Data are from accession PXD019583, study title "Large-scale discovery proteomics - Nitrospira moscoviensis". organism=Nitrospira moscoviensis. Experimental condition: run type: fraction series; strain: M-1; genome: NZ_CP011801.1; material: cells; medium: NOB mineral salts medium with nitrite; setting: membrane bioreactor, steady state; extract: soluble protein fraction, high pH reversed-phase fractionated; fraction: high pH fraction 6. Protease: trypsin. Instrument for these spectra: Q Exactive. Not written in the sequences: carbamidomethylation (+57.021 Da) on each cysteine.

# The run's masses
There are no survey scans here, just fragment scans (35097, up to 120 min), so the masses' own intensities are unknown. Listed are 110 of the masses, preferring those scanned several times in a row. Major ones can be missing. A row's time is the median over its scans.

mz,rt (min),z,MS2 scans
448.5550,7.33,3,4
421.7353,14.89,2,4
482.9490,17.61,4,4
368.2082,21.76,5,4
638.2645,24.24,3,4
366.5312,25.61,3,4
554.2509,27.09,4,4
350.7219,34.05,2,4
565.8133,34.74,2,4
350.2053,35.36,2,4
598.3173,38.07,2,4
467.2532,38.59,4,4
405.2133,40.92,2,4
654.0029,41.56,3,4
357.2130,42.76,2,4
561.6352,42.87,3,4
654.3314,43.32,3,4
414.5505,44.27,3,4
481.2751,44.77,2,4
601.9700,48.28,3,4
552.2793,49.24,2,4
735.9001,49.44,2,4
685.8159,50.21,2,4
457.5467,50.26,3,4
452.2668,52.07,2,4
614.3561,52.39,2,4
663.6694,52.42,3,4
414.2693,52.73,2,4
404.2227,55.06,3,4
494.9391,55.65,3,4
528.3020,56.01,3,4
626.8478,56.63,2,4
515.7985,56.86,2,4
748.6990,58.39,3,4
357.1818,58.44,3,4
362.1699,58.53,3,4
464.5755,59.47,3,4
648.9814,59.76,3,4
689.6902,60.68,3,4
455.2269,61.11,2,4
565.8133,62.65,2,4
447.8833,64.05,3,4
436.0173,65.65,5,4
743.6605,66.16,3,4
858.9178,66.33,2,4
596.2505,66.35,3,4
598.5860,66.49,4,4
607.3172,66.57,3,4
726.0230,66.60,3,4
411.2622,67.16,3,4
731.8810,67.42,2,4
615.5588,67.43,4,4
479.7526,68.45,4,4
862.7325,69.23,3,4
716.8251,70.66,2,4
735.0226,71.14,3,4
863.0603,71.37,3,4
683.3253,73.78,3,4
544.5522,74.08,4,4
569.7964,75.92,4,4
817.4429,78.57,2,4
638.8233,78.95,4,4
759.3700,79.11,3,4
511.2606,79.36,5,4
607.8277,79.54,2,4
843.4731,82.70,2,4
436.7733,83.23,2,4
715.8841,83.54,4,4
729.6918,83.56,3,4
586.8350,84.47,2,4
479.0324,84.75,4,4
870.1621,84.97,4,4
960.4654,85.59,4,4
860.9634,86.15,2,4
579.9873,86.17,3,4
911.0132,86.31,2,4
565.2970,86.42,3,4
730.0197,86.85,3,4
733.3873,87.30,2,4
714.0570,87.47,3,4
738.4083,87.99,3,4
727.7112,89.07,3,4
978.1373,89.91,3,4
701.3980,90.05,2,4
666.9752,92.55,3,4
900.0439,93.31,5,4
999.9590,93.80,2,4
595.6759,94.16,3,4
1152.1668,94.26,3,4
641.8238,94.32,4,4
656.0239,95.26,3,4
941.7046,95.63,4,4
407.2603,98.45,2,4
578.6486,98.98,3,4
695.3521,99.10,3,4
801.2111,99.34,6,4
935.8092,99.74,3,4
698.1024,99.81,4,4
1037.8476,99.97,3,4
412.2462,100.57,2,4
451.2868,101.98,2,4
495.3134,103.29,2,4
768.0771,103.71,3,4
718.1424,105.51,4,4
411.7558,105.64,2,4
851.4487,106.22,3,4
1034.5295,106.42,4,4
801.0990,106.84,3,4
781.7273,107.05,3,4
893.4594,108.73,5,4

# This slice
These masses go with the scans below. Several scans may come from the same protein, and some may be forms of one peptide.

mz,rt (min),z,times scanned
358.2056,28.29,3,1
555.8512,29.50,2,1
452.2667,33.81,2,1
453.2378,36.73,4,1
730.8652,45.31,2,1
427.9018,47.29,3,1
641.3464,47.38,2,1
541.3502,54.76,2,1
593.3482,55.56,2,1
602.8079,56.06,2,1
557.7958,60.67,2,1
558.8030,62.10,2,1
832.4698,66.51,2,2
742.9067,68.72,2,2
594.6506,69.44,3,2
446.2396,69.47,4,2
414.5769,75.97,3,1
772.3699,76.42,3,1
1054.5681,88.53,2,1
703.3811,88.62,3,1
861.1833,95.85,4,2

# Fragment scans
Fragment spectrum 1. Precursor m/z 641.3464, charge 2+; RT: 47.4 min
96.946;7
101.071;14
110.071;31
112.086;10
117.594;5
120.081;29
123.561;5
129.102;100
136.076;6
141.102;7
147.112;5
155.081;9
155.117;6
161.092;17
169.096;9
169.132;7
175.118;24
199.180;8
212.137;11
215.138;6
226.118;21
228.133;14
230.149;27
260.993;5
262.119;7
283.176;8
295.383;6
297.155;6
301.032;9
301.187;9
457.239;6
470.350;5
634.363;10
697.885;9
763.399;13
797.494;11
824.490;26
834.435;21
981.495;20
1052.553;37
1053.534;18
Labelled peaks: y1 +R (175.118); y5 (634.363); y6 +E (763.399); y7 +A (834.435); y9 +AF (1052.553); b2 +TK (230.149); b3 +A (301.187); b2-H2O (212.137); b3-H2O (283.176); immonium Q (101.071); immonium R-NH3 (112.086); immonium F (120.081)
Top candidate: TKAFAEAFLQR
Confidence: confident, 99%
Not ruled out: -
From: Uncharacterized protein (NITMOv2_1458, A0A0K2GAB3)

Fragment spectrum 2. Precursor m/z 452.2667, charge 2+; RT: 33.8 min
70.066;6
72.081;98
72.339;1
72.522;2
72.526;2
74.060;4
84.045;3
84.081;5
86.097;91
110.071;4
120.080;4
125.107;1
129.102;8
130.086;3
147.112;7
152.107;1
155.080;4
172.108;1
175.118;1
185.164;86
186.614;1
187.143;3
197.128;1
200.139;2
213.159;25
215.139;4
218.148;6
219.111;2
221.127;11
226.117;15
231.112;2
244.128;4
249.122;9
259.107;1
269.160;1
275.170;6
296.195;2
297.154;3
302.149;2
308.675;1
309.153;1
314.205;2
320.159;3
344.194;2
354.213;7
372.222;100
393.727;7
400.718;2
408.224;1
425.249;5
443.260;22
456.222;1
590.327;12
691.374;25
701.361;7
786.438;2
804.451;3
Labelled peaks: y1 +K (147.112); y2 +A (218.148); y3 +G (275.170); y4 +P (372.222); y4++ (186.614); y5 +A (443.260); y6 +F (590.327); y7 +T (691.374); y8 +L (804.451); b2 +VL (213.159); b3 +T (314.205); y1-H2O (129.102); y1-NH3 (130.086); y2-H2O (200.139); y4-H2O (354.213); y8-H2O++ (393.727); b3-H2O (296.195); a2 (185.164); int(PG) (155.080); int(LT-CO) (187.143); int(LT-H2O) (197.128); int(LT) (215.139); int(FA) (219.111); int(TF-CO) (221.127); int(APG) (226.117); int(TF-H2O) (231.112); int(TF) (249.122); int(APGA) (297.154); int(TFA-H2O) (302.149); int(TFA) (320.159); immonium P (70.066); immonium V (72.081); immonium T (74.060); immonium K-NH3 (84.081); immonium L/I (86.097); immonium F (120.080)
Top candidate: VLTFAPGAK
Confidence: confident, 99%
Not ruled out: -
From: Putative Universal stress protein (NITMOv2_3831, A0A0K2GGY3)

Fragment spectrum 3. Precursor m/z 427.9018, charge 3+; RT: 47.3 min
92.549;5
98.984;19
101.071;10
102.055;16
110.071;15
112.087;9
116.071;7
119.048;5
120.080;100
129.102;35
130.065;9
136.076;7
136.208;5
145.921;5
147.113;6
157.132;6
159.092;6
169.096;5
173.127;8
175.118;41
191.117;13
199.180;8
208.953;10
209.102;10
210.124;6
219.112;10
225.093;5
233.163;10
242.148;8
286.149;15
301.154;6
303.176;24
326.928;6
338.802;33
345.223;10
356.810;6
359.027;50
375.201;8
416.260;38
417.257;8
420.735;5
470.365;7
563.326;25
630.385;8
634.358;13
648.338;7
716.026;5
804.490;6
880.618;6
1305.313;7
Labelled peaks: y1 +R (175.118); y2 +Q (303.176); y3 +L (416.260); y4 +F (563.326); y5 +A (634.358); b6 (648.338); y2-NH3 (286.149); immonium Q (101.071); immonium E (102.055); immonium R-NH3 (112.087); immonium F (120.080)
Top candidate: TKAFAEAFLQR
Confidence: confident, 99%
Not ruled out: -
From: Uncharacterized protein (NITMOv2_1458, A0A0K2GAB3)

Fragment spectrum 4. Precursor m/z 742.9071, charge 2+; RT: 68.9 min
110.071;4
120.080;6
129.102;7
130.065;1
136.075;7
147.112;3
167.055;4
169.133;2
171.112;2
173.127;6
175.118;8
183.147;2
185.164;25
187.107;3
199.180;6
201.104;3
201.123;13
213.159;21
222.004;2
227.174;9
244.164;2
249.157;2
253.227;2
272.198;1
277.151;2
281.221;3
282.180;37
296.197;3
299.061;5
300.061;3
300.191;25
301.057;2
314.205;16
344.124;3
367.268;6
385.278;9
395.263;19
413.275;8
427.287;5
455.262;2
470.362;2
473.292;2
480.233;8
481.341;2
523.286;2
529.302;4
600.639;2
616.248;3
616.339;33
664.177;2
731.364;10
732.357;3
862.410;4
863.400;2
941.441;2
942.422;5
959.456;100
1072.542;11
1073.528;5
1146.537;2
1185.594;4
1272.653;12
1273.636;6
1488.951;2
Labelled peaks: y1 +R (175.118); y5 (529.302); y6 +S (616.339); y7 +D (731.364); y8 +M (862.410); y9 +P (959.456); y9++ (480.233); y10 +L (1072.542); y12 +SL (1272.653); b2 +IV (213.159); b3 +S (300.191); b4 +L (413.275); y4-NH3 (455.262); y9-H2O (941.441); b3-H2O (282.180); b4-H2O (395.263); a2 (185.164); a3 (272.198); a4 (385.278); int(SL-CO) (173.127); int(VS) (187.107); int(LL-CO) (199.180); int(SL) (201.123); int(LL) (227.174); int(SLL-H2O) (296.197); int(SLL) (314.205); int(PMD) (344.124)
Top candidate: IVSLLPMDSGPVTR
Confidence: confident, 99%
Not ruled out: -
From: Putative Universal stress protein (NITMOv2_3831, A0A0K2GGY3)

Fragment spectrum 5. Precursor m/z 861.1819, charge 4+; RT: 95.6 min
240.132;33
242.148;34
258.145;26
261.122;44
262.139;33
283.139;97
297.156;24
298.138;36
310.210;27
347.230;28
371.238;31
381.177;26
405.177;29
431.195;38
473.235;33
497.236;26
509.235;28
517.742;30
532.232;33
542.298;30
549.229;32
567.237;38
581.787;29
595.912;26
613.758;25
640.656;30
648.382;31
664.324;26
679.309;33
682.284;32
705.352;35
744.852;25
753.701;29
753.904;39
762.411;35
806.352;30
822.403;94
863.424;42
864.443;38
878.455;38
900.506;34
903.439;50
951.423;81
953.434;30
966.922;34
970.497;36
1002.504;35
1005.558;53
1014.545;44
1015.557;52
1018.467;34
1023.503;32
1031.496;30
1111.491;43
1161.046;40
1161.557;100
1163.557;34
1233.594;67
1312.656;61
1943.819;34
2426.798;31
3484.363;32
Labelled peaks: y3 +TVK (347.230); y7 (762.411); y9 +HA (970.497); y10++ +L (542.298); y12++ +DE (664.324); y23+++ (822.403); b6 (679.309); b8 +LA (863.424)
Top candidate: FPDGYVLALPPGEQAMGEKIDELHAAGWTTVK isolated at M+1
Confidence: likely, 75%
Not ruled out: FPDGYVLALPPGEQ[+0.9840]AMGEKIDELHAAGWTTVK (unlikely, 15%)
From: Uncharacterized protein (NITMOv2_1458, A0A0K2GAB3)

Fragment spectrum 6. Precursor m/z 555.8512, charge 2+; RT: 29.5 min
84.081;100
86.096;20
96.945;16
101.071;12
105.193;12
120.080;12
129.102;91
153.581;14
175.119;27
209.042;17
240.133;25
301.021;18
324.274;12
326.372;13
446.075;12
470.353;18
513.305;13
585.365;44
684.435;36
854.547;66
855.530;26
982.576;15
Labelled peaks: y1 +R (175.119); y5 (585.365); y6 +V (684.435); y8 +GI (854.547); b2-NH3 (240.133); immonium K-NH3 (84.081); immonium L/I (86.096); immonium Q (101.071)
Top candidate: KQGIVPITVR
Confidence: probable, 90%
Not ruled out: -
From: Uncharacterized protein (NITMOv2_1458, A0A0K2GAB3)

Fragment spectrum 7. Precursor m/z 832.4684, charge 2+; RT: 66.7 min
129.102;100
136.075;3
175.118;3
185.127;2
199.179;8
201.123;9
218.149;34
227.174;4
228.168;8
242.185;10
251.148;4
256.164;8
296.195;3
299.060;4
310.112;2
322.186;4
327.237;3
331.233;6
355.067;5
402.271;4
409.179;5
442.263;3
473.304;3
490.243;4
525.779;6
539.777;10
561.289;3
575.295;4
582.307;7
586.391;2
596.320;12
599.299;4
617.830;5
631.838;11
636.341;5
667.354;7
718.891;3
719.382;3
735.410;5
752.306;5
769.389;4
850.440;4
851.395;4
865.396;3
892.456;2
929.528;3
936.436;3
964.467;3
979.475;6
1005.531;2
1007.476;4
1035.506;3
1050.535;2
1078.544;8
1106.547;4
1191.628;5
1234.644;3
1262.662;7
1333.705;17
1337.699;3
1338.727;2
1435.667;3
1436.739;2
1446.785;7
Labelled peaks: y2 +KA (218.149); y3 +L (331.233); y4 +A (402.271); y5 +A (473.304); y6 +L (586.391); y9 +DEV (929.528); y13 (1337.699); y14++ +V (718.891); b2 +VK (228.168); b3 +V (327.237); b4 +D (442.263); b6 +GH (636.341); b7 +V (735.410); b8 +D (850.440); b9 +E (979.475); b9++ (490.243); b10 +V (1078.544); b10++ (539.777); b11 +L (1191.628); b11++ (596.320); b12 +A (1262.662); b12++ (631.838); b13 +A (1333.705); b13++ (667.354); b14 +L (1446.785); y2-NH3 (201.123); int(LA) (185.127); int(LK) (242.185); int(LAA) (256.164); int(DGH) (310.112); int(VDGH) (409.179)
Top candidate: VKVDGHVDEVLAALKA
Confidence: confident, 99%
Not ruled out: -
From: thioredoxin-dependent peroxiredoxin (bcp, A0A0K2GAH9)

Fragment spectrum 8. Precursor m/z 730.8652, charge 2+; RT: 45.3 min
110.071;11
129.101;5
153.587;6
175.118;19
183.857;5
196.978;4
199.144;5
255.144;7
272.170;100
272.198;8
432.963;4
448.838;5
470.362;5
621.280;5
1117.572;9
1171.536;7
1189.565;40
Labelled peaks: y1 +R (175.118); y2 +P (272.170); b5 (621.280); b10 (1189.565); y2-NH3 (255.144); b10-H2O (1171.536)
Top candidate: FAECLRPLSDPR
Confidence: probable, 90%
Not ruled out: -
From: SAM-dependent methyltransferase (NITMOv2_0544, A0A0K2G7S4)

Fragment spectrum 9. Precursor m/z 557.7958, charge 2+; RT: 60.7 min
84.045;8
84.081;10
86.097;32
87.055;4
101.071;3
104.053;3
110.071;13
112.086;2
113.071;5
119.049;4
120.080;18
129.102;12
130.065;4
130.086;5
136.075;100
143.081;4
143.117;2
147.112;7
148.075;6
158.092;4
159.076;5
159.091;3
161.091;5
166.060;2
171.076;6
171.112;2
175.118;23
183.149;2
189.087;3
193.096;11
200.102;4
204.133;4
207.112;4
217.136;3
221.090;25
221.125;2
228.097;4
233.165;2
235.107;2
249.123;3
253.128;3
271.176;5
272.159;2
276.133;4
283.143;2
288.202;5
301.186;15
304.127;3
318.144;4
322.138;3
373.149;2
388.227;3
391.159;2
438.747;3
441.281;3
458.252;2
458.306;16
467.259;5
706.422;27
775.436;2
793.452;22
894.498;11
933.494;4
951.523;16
Labelled peaks: y1 +R (175.118); y2 +L (288.202); y4 +GL (458.306); y6 +FT (706.422); y7 +S (793.452); y8 +T (894.498); y9 +G (951.523); b2 +YG (221.090); b3 +T (322.138); y1-NH3 (158.092); y2-NH3 (271.176); y4-NH3 (441.281); y7-H2O (775.436); y7-H2O++ (388.227); y8-H2O++ (438.747); y9-H2O++ (467.259); b3-H2O (304.127); b4-H2O (391.159); a2 (193.096); int(GL-CO) (143.117); int(GT) (159.076); int(TS-CO) (161.091); int(TS-H2O) (171.076); int(GL) (171.112); int(TS) (189.087); int(SF-CO) (207.112); int(SF) (235.107); int(FT) (249.123); int(TGL) (272.159); immonium L/I (86.097); immonium R-NH3 (112.086); immonium F (120.080); immonium Y (136.075)
Top candidate: YGTSFTGLLR
Confidence: confident, 99%
Not ruled out: -
From: Putative 2-octaprenyl-3-methyl-6-methoxy-1, 4-benzoquinol hydroxylase (NITMOv2_2393, A0A0K2GCY0)

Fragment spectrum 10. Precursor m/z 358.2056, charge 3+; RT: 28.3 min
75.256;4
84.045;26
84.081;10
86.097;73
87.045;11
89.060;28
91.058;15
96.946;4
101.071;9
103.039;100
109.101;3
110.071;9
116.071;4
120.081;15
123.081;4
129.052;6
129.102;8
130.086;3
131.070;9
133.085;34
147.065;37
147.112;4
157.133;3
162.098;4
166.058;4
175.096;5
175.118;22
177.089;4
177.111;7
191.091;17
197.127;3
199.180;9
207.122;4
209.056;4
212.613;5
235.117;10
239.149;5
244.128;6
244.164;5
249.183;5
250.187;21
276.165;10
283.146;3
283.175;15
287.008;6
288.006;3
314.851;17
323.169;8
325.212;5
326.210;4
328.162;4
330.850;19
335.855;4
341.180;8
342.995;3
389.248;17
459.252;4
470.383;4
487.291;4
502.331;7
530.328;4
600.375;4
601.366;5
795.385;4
Labelled peaks: no assignments
Top candidate: unidentified

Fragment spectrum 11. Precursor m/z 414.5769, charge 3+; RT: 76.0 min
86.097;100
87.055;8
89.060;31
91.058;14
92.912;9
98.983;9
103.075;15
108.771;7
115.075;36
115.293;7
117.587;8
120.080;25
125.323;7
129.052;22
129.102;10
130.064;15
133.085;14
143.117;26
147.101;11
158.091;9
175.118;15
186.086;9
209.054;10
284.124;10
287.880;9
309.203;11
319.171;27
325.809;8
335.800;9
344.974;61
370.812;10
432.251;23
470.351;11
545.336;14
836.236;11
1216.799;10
Labelled peaks: y1 +R (175.118); y3 +GS (319.171); y4 +L (432.251); y5 +L (545.336); y1-NH3 (158.091); a2 (143.117); immonium L/I (86.097); immonium N (87.055)
Top candidate: GLNADLILLGSR
Confidence: probable, 90%
Not ruled out: -
From: Putative Universal stress protein (NITMOv2_3831, A0A0K2GGY3)

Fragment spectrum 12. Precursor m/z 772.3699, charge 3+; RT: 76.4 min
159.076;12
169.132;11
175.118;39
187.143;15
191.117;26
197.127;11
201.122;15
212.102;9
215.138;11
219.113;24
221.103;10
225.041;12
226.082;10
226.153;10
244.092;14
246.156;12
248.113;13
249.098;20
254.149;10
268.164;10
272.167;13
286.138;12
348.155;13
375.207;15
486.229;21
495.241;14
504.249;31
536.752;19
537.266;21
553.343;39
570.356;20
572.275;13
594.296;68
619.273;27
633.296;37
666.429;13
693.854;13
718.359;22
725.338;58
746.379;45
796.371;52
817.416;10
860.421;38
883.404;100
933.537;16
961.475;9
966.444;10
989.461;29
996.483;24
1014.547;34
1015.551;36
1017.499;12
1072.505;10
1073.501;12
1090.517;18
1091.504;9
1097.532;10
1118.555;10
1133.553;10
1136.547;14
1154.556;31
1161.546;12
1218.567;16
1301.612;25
Labelled peaks: y1 +R (175.118); y2 +A (246.156); y5 +GYQ (594.296); y6 +M (725.338); y7 +A (796.371); y8 +S (883.404); y9 +L (996.483); y10 +T (1097.532); y11 +G (1154.556); b4 (486.229); b5 +F (633.296); b6 +L (746.379); b7 +N (860.421); b8 +E (989.461); b8++ (495.241); b9 +T (1090.517); b10 +A (1161.546); b11 +G (1218.567); y11-H2O (1136.547); b9-H2O (1072.505); b9-H2O++ (536.752); b10-H2O++ (572.275); b12-H2O (1301.612); a8 (961.475); a10 (1133.553); int(GT) (159.076); int(TL-CO) (187.143); int(TL-H2O) (197.127); int(LS) (201.122); int(TL) (215.138); int(NE-H2O) (226.082); int(NE) (244.092); b9-H2O isotope (1073.501)
Top candidate: RAEEFLNETAGTLSAMGYQAR
Confidence: confident, 99%
Not ruled out: -
From: Putative Universal stress protein (NITMOv2_3831, A0A0K2GGY3)

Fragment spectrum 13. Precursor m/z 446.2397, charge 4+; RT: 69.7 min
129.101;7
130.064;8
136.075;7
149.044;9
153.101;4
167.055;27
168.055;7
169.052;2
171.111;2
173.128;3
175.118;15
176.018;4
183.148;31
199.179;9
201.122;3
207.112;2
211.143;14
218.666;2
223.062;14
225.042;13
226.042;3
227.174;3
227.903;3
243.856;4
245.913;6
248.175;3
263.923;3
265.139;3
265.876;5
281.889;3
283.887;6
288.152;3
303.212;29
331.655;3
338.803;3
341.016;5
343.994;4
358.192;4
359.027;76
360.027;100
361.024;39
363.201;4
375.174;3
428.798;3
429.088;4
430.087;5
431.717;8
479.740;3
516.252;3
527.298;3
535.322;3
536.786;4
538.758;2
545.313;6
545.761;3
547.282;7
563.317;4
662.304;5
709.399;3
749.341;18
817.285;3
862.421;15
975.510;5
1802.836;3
Labelled peaks: y1 +R (175.118); y2 +K (303.212); y4 +ED (547.282); y5 +D (662.304); y5++ (331.655); y6 +S (749.341); y6++ (375.174); y7 +L (862.421); y7++ (431.717); y8 +L (975.510); y9++ +P (536.786); y9+++ (358.192); b3 +KFS (363.201); b5 +LS (563.317); y4-H2O++ (265.139); y8-NH3++ (479.740); b5-H2O (545.313); a2 (248.175); a5 (535.322); int(SLS) (288.152)
Top candidate: KFSLSFPLLSDEDKR
Confidence: confident, 99%
Not ruled out: -
From: thioredoxin-dependent peroxiredoxin (bcp, A0A0K2GAH9)

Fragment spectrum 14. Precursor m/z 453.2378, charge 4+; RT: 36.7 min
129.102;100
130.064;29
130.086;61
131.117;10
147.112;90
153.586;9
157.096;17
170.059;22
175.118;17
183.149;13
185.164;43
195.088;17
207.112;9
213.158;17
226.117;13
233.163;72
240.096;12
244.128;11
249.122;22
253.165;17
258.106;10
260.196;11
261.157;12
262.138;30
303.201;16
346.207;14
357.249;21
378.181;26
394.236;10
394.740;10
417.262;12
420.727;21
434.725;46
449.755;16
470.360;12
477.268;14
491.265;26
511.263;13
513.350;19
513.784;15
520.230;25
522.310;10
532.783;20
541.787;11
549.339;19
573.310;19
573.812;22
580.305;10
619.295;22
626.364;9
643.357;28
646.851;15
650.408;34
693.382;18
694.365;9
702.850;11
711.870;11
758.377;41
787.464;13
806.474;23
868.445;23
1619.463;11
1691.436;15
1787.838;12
Labelled peaks: y1 +K (147.112); y2 +L (260.196); y3 +P (357.249); y4 +R (513.350); y5 +H (650.408); y6 +H (787.464); y6++ (394.236); y9++ +TEQ (573.310); y10++ +F (646.851); b2 +FL (261.157); y1-H2O (129.102); y1-NH3 (130.086); y7-NH3++ (449.755); y8-H2O++ (513.784); y11-NH3++ (702.850); a2 (233.163); y6++ isotope (394.740); y9++ isotope (573.812)
Top candidate: FLQEFTEQHHRPLK
Confidence: confident, 99%
Not ruled out: -
From: Acetoacetate metabolism regulatory protein AtoC (atoC, A0A0K2GGS6)

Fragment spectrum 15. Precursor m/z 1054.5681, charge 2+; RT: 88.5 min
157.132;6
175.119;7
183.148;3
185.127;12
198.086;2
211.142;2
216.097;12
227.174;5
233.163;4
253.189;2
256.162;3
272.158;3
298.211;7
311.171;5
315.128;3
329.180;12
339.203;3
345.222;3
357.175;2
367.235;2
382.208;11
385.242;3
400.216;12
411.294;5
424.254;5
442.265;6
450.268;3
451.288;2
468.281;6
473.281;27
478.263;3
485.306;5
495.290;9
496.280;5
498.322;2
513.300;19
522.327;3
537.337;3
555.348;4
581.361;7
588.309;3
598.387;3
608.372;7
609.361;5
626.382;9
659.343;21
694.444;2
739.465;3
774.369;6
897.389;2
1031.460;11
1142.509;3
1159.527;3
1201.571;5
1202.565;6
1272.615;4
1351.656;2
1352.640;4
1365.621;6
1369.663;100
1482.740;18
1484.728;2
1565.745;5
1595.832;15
Labelled peaks: y1 +R (175.119); y3 +AV (345.222); y4 +Q (473.281); y5 +D (588.309); y6 +A (659.343); y7 +D (774.369); y10 +GAE (1031.460); y11 +Q (1159.527); y12 +L (1272.615); y13 +P (1369.663); y14 +L (1482.740); y15 +L (1595.832); b2 +AL (185.127); b3 +S (272.158); b4 +Q (400.216); b5 +I (513.300); b6 +L (626.382); b7 +L (739.465); y11-NH3 (1142.509); y13-H2O (1351.656); y13-NH3 (1352.640); b4-H2O (382.208); b5-H2O (495.290); b6-H2O (608.372); b6-NH3 (609.361); a2 (157.132); a5 (485.306); a6 (598.387); int(LP-CO) (183.148); int(SQ-H2O) (198.086); int(LP) (211.142); int(SQ) (216.097); int(IL) (227.174); int(LSQ-H2O) (311.171); int(ADQ) (315.128); int(LSQ) (329.180); int(PLQ) (339.203); int(LSQI) (442.265)
Top candidate: ALSQILLPLQGAEDADQAVR
Confidence: confident, 99%
Not ruled out: -
From: Putative Universal stress protein (NITMOv2_3831, A0A0K2GGY3)

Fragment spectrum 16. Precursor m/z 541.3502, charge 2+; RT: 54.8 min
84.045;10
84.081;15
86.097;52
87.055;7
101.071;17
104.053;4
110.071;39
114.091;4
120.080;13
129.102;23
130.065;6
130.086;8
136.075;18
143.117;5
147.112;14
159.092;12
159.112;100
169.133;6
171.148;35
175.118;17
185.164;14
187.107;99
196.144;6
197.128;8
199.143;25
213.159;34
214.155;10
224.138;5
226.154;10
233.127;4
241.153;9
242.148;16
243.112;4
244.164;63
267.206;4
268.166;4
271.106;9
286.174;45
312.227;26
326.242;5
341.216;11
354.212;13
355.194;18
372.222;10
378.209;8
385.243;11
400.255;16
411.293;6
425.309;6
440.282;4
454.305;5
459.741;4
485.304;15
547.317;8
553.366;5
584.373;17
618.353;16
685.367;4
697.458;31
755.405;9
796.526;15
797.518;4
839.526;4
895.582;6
Labelled peaks: y1 +K (147.112); y2 +P (244.164); y3 +Q (372.222); y4 +L (485.304); y5 +V (584.373); y6 +L (697.458); y7 +V (796.526); b2 +SV (187.107); b3 +V (286.174); b4 +V (385.243); y1-H2O (129.102); y1-NH3 (130.086); y2-H2O (226.154); y3-H2O (354.212); y3-NH3 (355.194); b3-H2O (268.166); a2 (159.112); int(VV-CO) (171.148); int(VL-CO) (185.164); int(VV) (199.143); int(VL) (213.159); int(LQ-CO) (214.155); int(LQ) (242.148); int(VVL) (312.227); int(LVL) (326.242); int(VLQ) (341.216); int(VVVL) (411.293); int(VLVL) (425.309); immonium Q-NH3 (84.045); immonium K-NH3 (84.081); immonium L/I (86.097); immonium Q (101.071)
Top candidate: SVVVLVLQPK
Confidence: confident, 99%
Not ruled out: -
From: Glycogen operon protein GlgX-like protein (glgX, A0A0K2GH55)

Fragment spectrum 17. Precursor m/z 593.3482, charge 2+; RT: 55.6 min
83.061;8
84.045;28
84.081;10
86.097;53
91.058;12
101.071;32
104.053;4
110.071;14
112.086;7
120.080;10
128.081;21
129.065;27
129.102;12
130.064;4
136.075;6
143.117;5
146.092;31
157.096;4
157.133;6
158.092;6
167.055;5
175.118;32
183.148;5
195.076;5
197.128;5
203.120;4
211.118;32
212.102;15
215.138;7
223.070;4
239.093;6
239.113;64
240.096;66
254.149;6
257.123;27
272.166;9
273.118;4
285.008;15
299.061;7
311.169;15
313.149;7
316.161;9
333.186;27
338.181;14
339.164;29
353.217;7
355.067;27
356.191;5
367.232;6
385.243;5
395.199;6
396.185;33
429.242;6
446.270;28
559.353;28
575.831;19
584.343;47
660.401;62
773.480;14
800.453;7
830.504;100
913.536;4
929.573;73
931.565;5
Labelled peaks: y1 +R (175.118); y3 +GT (333.186); y4 +L (446.270); y5 +L (559.353); y6 +T (660.401); y7 +L (773.480); y8 +G (830.504); y9 +V (929.573); b2 +QQ (257.123); b3 +V (356.191); y1-NH3 (158.092); y3-NH3 (316.161); y4-NH3 (429.242); b2-H2O (239.113); b2-NH3 (240.096); b3-H2O (338.181); b3-NH3 (339.164); b4-H2O (395.199); b4-NH3 (396.185); a1 (101.071); p-H2O++ (584.343); int(VG-CO) (129.102); int(VG) (157.096); int(LT-H2O) (197.128); int(LT) (215.138); int(GLTL) (385.243); immonium Q-NH3 (84.045); immonium L/I (86.097); immonium R-NH3 (112.086)
Top candidate: QQVGLTLLGTR
Confidence: confident, 99%
Not ruled out: -
From: Putative Universal stress protein (NITMOv2_3831, A0A0K2GGY3)

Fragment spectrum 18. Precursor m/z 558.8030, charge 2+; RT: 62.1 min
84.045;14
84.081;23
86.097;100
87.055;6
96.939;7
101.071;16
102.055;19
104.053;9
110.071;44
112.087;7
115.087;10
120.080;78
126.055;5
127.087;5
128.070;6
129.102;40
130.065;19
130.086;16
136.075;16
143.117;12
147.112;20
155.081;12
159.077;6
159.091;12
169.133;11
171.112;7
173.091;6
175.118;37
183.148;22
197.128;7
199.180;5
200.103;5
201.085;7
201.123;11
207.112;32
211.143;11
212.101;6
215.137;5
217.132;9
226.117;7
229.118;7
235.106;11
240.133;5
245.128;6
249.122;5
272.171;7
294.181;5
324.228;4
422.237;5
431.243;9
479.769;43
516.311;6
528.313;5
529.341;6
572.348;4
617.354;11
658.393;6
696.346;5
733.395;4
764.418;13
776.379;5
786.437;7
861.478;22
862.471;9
Labelled peaks: y1 +R (175.118); y4 +LLD (516.311); y5 +T (617.354); y6 +F (764.418); y7 +P (861.478); y7++ (431.243); y8++ +P (479.769); b2 +GT (159.077); y7-H2O++ (422.237); immonium L/I (86.097); immonium R-NH3 (112.087); immonium F (120.080)
Top candidate: GTPPFTLLDR
Confidence: confident, 99%
Not ruled out: -
From: Putative 2-octaprenyl-3-methyl-6-methoxy-1, 4-benzoquinol hydroxylase (NITMOv2_2393, A0A0K2GCY0)

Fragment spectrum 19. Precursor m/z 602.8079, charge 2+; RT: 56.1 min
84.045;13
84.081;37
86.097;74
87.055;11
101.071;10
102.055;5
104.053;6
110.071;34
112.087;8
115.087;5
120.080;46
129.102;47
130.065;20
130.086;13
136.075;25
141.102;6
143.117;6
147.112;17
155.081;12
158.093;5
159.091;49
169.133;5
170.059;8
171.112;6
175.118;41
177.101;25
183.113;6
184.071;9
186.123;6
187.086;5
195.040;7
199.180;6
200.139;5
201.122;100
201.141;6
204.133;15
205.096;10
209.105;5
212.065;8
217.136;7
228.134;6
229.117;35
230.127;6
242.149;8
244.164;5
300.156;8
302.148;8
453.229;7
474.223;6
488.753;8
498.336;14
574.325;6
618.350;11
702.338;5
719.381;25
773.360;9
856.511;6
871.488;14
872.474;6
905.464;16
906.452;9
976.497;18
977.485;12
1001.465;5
Labelled peaks: y1 +K (147.112); y2 +G (204.133); y6 (719.381); y7 +W (905.464); y7++ (453.229); y8 +A (976.497); y8++ (488.753); b2 +DI (229.117); b3 +A (300.156); b8 (1001.465); y1-H2O (129.102); y1-NH3 (130.086); y2-H2O (186.123); a2 (201.122); immonium K-NH3 (84.081); immonium L/I (86.097); immonium R-NH3 (112.087); immonium F (120.080); immonium W (159.091)
Top candidate: DIAWFRPDGK
Confidence: confident, 99%
Not ruled out: -
From: Glycogen operon protein GlgX-like protein (glgX, A0A0K2GH55)

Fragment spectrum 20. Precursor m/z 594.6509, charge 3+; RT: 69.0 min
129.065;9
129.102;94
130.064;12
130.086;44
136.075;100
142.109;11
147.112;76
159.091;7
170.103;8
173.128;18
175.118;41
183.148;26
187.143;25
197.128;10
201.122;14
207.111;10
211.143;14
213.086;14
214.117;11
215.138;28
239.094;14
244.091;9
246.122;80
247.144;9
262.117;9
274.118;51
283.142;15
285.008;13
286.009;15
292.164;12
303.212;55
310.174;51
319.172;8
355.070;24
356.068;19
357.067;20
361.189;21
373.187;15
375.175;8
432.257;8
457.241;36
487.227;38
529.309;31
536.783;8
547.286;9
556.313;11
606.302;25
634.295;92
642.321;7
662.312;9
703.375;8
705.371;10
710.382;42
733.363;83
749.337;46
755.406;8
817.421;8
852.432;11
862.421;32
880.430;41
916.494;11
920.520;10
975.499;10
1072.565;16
The same neutral mass as scan 13, at another charge. The peaks in common include that scan's y2, y4, y5, y6, y6++, y7, y8 and y9++.
Labelled peaks: y1 +R (175.118); y2 +K (303.212); y4 +ED (547.286); y5 +D (662.312); y6 +S (749.337); y6++ (375.175); y7 +L (862.421); y8 +L (975.499); y9 +P (1072.565); y9++ (536.783); b6 (710.382); b8 +PL (920.520)
Top candidate: KFSLSFPLLSDEDKR
Confidence: confident, 99%
Not ruled out: -
From: thioredoxin-dependent peroxiredoxin (bcp, A0A0K2GAH9)

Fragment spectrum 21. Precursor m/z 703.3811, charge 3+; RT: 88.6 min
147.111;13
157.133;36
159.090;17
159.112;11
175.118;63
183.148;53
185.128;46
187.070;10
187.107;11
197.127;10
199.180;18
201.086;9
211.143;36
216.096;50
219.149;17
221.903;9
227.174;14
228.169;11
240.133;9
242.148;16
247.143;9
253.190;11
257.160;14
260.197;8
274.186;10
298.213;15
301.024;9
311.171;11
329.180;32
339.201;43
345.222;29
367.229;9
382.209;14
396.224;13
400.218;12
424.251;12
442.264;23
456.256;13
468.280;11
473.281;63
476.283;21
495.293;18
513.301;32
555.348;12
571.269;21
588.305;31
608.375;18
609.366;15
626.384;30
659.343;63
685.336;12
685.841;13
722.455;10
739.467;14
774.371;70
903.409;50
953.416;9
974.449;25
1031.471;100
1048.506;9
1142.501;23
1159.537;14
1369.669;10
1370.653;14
The same neutral mass as scan 15, in a different charge state and at about the same time. The peaks in common include that scan's y3, y4, y5, y6, y7, y10, y11 and y13.
Labelled peaks: y1 +R (175.118); y2 +V (274.186); y3 +A (345.222); y4 +Q (473.281); y5 +D (588.305); y6 +A (659.343); y7 +D (774.371); y8 +E (903.409); y9 +A (974.449); y10 +G (1031.471); y11 +Q (1159.537); y13 +PL (1369.669); y13++ (685.336); b2 +AL (185.128); b4 +SQ (400.218); b5 +I (513.301); b6 +L (626.384); b7 +L (739.467); y2-NH3 (257.160); y4-NH3 (456.256); y11-NH3 (1142.501); b4-H2O (382.209); b5-H2O (495.293); b6-H2O (608.375); a2 (157.133); int(LP-CO) (183.148); int(DA) (187.070); int(IL-CO) (199.180); int(AE) (201.086); int(LP) (211.143); int(SQ) (216.096); int(IL) (227.174); int(QI) (242.148); int(LSQ-H2O) (311.171); int(LSQ) (329.180); int(PLQ) (339.201); int(PLQG) (396.224); int(LSQI) (442.264); y13++ isotope (685.841)
Top candidate: ALSQILLPLQGAEDADQAVR
Confidence: confident, 99%
Not ruled out: -
From: Putative Universal stress protein (NITMOv2_3831, A0A0K2GGY3)

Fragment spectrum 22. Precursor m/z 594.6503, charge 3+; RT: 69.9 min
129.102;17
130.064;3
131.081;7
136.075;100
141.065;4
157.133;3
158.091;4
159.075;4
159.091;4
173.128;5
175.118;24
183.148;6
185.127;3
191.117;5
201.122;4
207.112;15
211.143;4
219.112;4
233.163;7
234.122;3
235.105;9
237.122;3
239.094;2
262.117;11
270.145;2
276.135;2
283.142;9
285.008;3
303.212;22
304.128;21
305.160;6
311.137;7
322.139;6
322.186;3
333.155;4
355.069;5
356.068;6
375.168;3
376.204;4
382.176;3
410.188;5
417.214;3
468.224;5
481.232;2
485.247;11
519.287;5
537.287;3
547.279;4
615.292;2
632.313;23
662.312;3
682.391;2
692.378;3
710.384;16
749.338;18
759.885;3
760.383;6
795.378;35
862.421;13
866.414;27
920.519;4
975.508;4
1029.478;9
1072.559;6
The same neutral mass as scan 13, at another charge and at about the same time. The peaks in common include scan 13's y1, y2, y4, y5, y6, y7 and y8.
Labelled peaks: y1 +R (175.118); y2 +K (303.212); y4 +ED (547.279); y5 +D (662.312); y6 +S (749.338); y7 +L (862.421); y8 +L (975.508); y9 +P (1072.559); b6 (710.384); b8 +PL (920.519); y1-NH3 (158.091); b6-H2O (692.378); a6 (682.391)
Top candidate: KFSLSFPLLSDEDKR
Confidence: confident, 99%
Not ruled out: -
From: thioredoxin-dependent peroxiredoxin (bcp, A0A0K2GAH9)

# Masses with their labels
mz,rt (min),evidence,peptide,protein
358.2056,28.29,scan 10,unlabelled,-
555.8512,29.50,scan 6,KQGIVPITVR,Uncharacterized protein (A0A0K2GAB3)
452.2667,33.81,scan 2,VLTFAPGAK,Putative Universal stress protein (A0A0K2GGY3)
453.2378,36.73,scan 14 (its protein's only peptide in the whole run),FLQEFTEQHHRPLK,atoC (rests on one peptide)
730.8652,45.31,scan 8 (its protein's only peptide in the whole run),FAECLRPLSDPR,SAM-dependent methyltransferase (A0A0K2G7S4) (rests on one peptide)
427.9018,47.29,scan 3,TKAFAEAFLQR,Uncharacterized protein (A0A0K2GAB3)
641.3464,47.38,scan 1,TKAFAEAFLQR,Uncharacterized protein (A0A0K2GAB3)
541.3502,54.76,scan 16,SVVVLVLQPK,glgX
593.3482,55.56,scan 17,QQVGLTLLGTR,Putative Universal stress protein (A0A0K2GGY3)
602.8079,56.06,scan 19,DIAWFRPDGK,glgX
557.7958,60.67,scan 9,YGTSFTGLLR,"Putative 2-octaprenyl-3-methyl-6-methoxy-1, 4-benzoquinol hydroxylase (A0A0K2GCY0)"
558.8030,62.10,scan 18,GTPPFTLLDR,"Putative 2-octaprenyl-3-methyl-6-methoxy-1, 4-benzoquinol hydroxylase (A0A0K2GCY0)"
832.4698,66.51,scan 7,VKVDGHVDEVLAALKA,bcp
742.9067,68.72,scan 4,IVSLLPMDSGPVTR,Putative Universal stress protein (A0A0K2GGY3)
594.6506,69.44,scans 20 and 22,KFSLSFPLLSDEDKR,bcp
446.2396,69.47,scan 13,KFSLSFPLLSDEDKR,bcp
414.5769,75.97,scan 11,GLNADLILLGSR,Putative Universal stress protein (A0A0K2GGY3)
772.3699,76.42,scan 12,RAEEFLNETAGTLSAMGYQAR,Putative Universal stress protein (A0A0K2GGY3)
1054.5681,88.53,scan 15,ALSQILLPLQGAEDADQAVR,Putative Universal stress protein (A0A0K2GGY3)
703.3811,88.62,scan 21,ALSQILLPLQGAEDADQAVR,Putative Universal stress protein (A0A0K2GGY3)
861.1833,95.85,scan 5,FPDGYVLALPPGEQAMGEKIDELHAAGWTTVK isolated at M+1 (uncertain),Uncharacterized protein (A0A0K2GAB3)

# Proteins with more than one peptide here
- Scans 1, 3, 5 and 6: 3 peptides of Uncharacterized protein (NITMOv2_1458, A0A0K2GAB3). These scans cover residues 96-105, 207-238 and 244-254 of its 287 residues.
- Scans 2, 4, 11, 12, 15, 17 and 21: 6 peptides of Putative Universal stress protein (NITMOv2_3831, A0A0K2GGY3). These scans cover residues 72-85, 103-113, 130-138, 147-166, 209-229 and 247-258 of its 287 residues.
- Scans 7, 13, 20 and 22: 2 peptides of thioredoxin-dependent peroxiredoxin (bcp, A0A0K2GAH9). These scans cover residues 85-99 and 140-155 of its 155 residues.
- Scans 9 and 18: 2 peptides of Putative 2-octaprenyl-3-methyl-6-methoxy-1, 4-benzoquinol hydroxylase (NITMOv2_2393, A0A0K2GCY0). These scans cover residues 127-136 and 393-402 of its 423 residues.
- Scans 16 and 19: 2 peptides of Glycogen operon protein GlgX-like protein (glgX, A0A0K2GH55). These scans cover residues 603-612 and 706-715 of its 715 residues.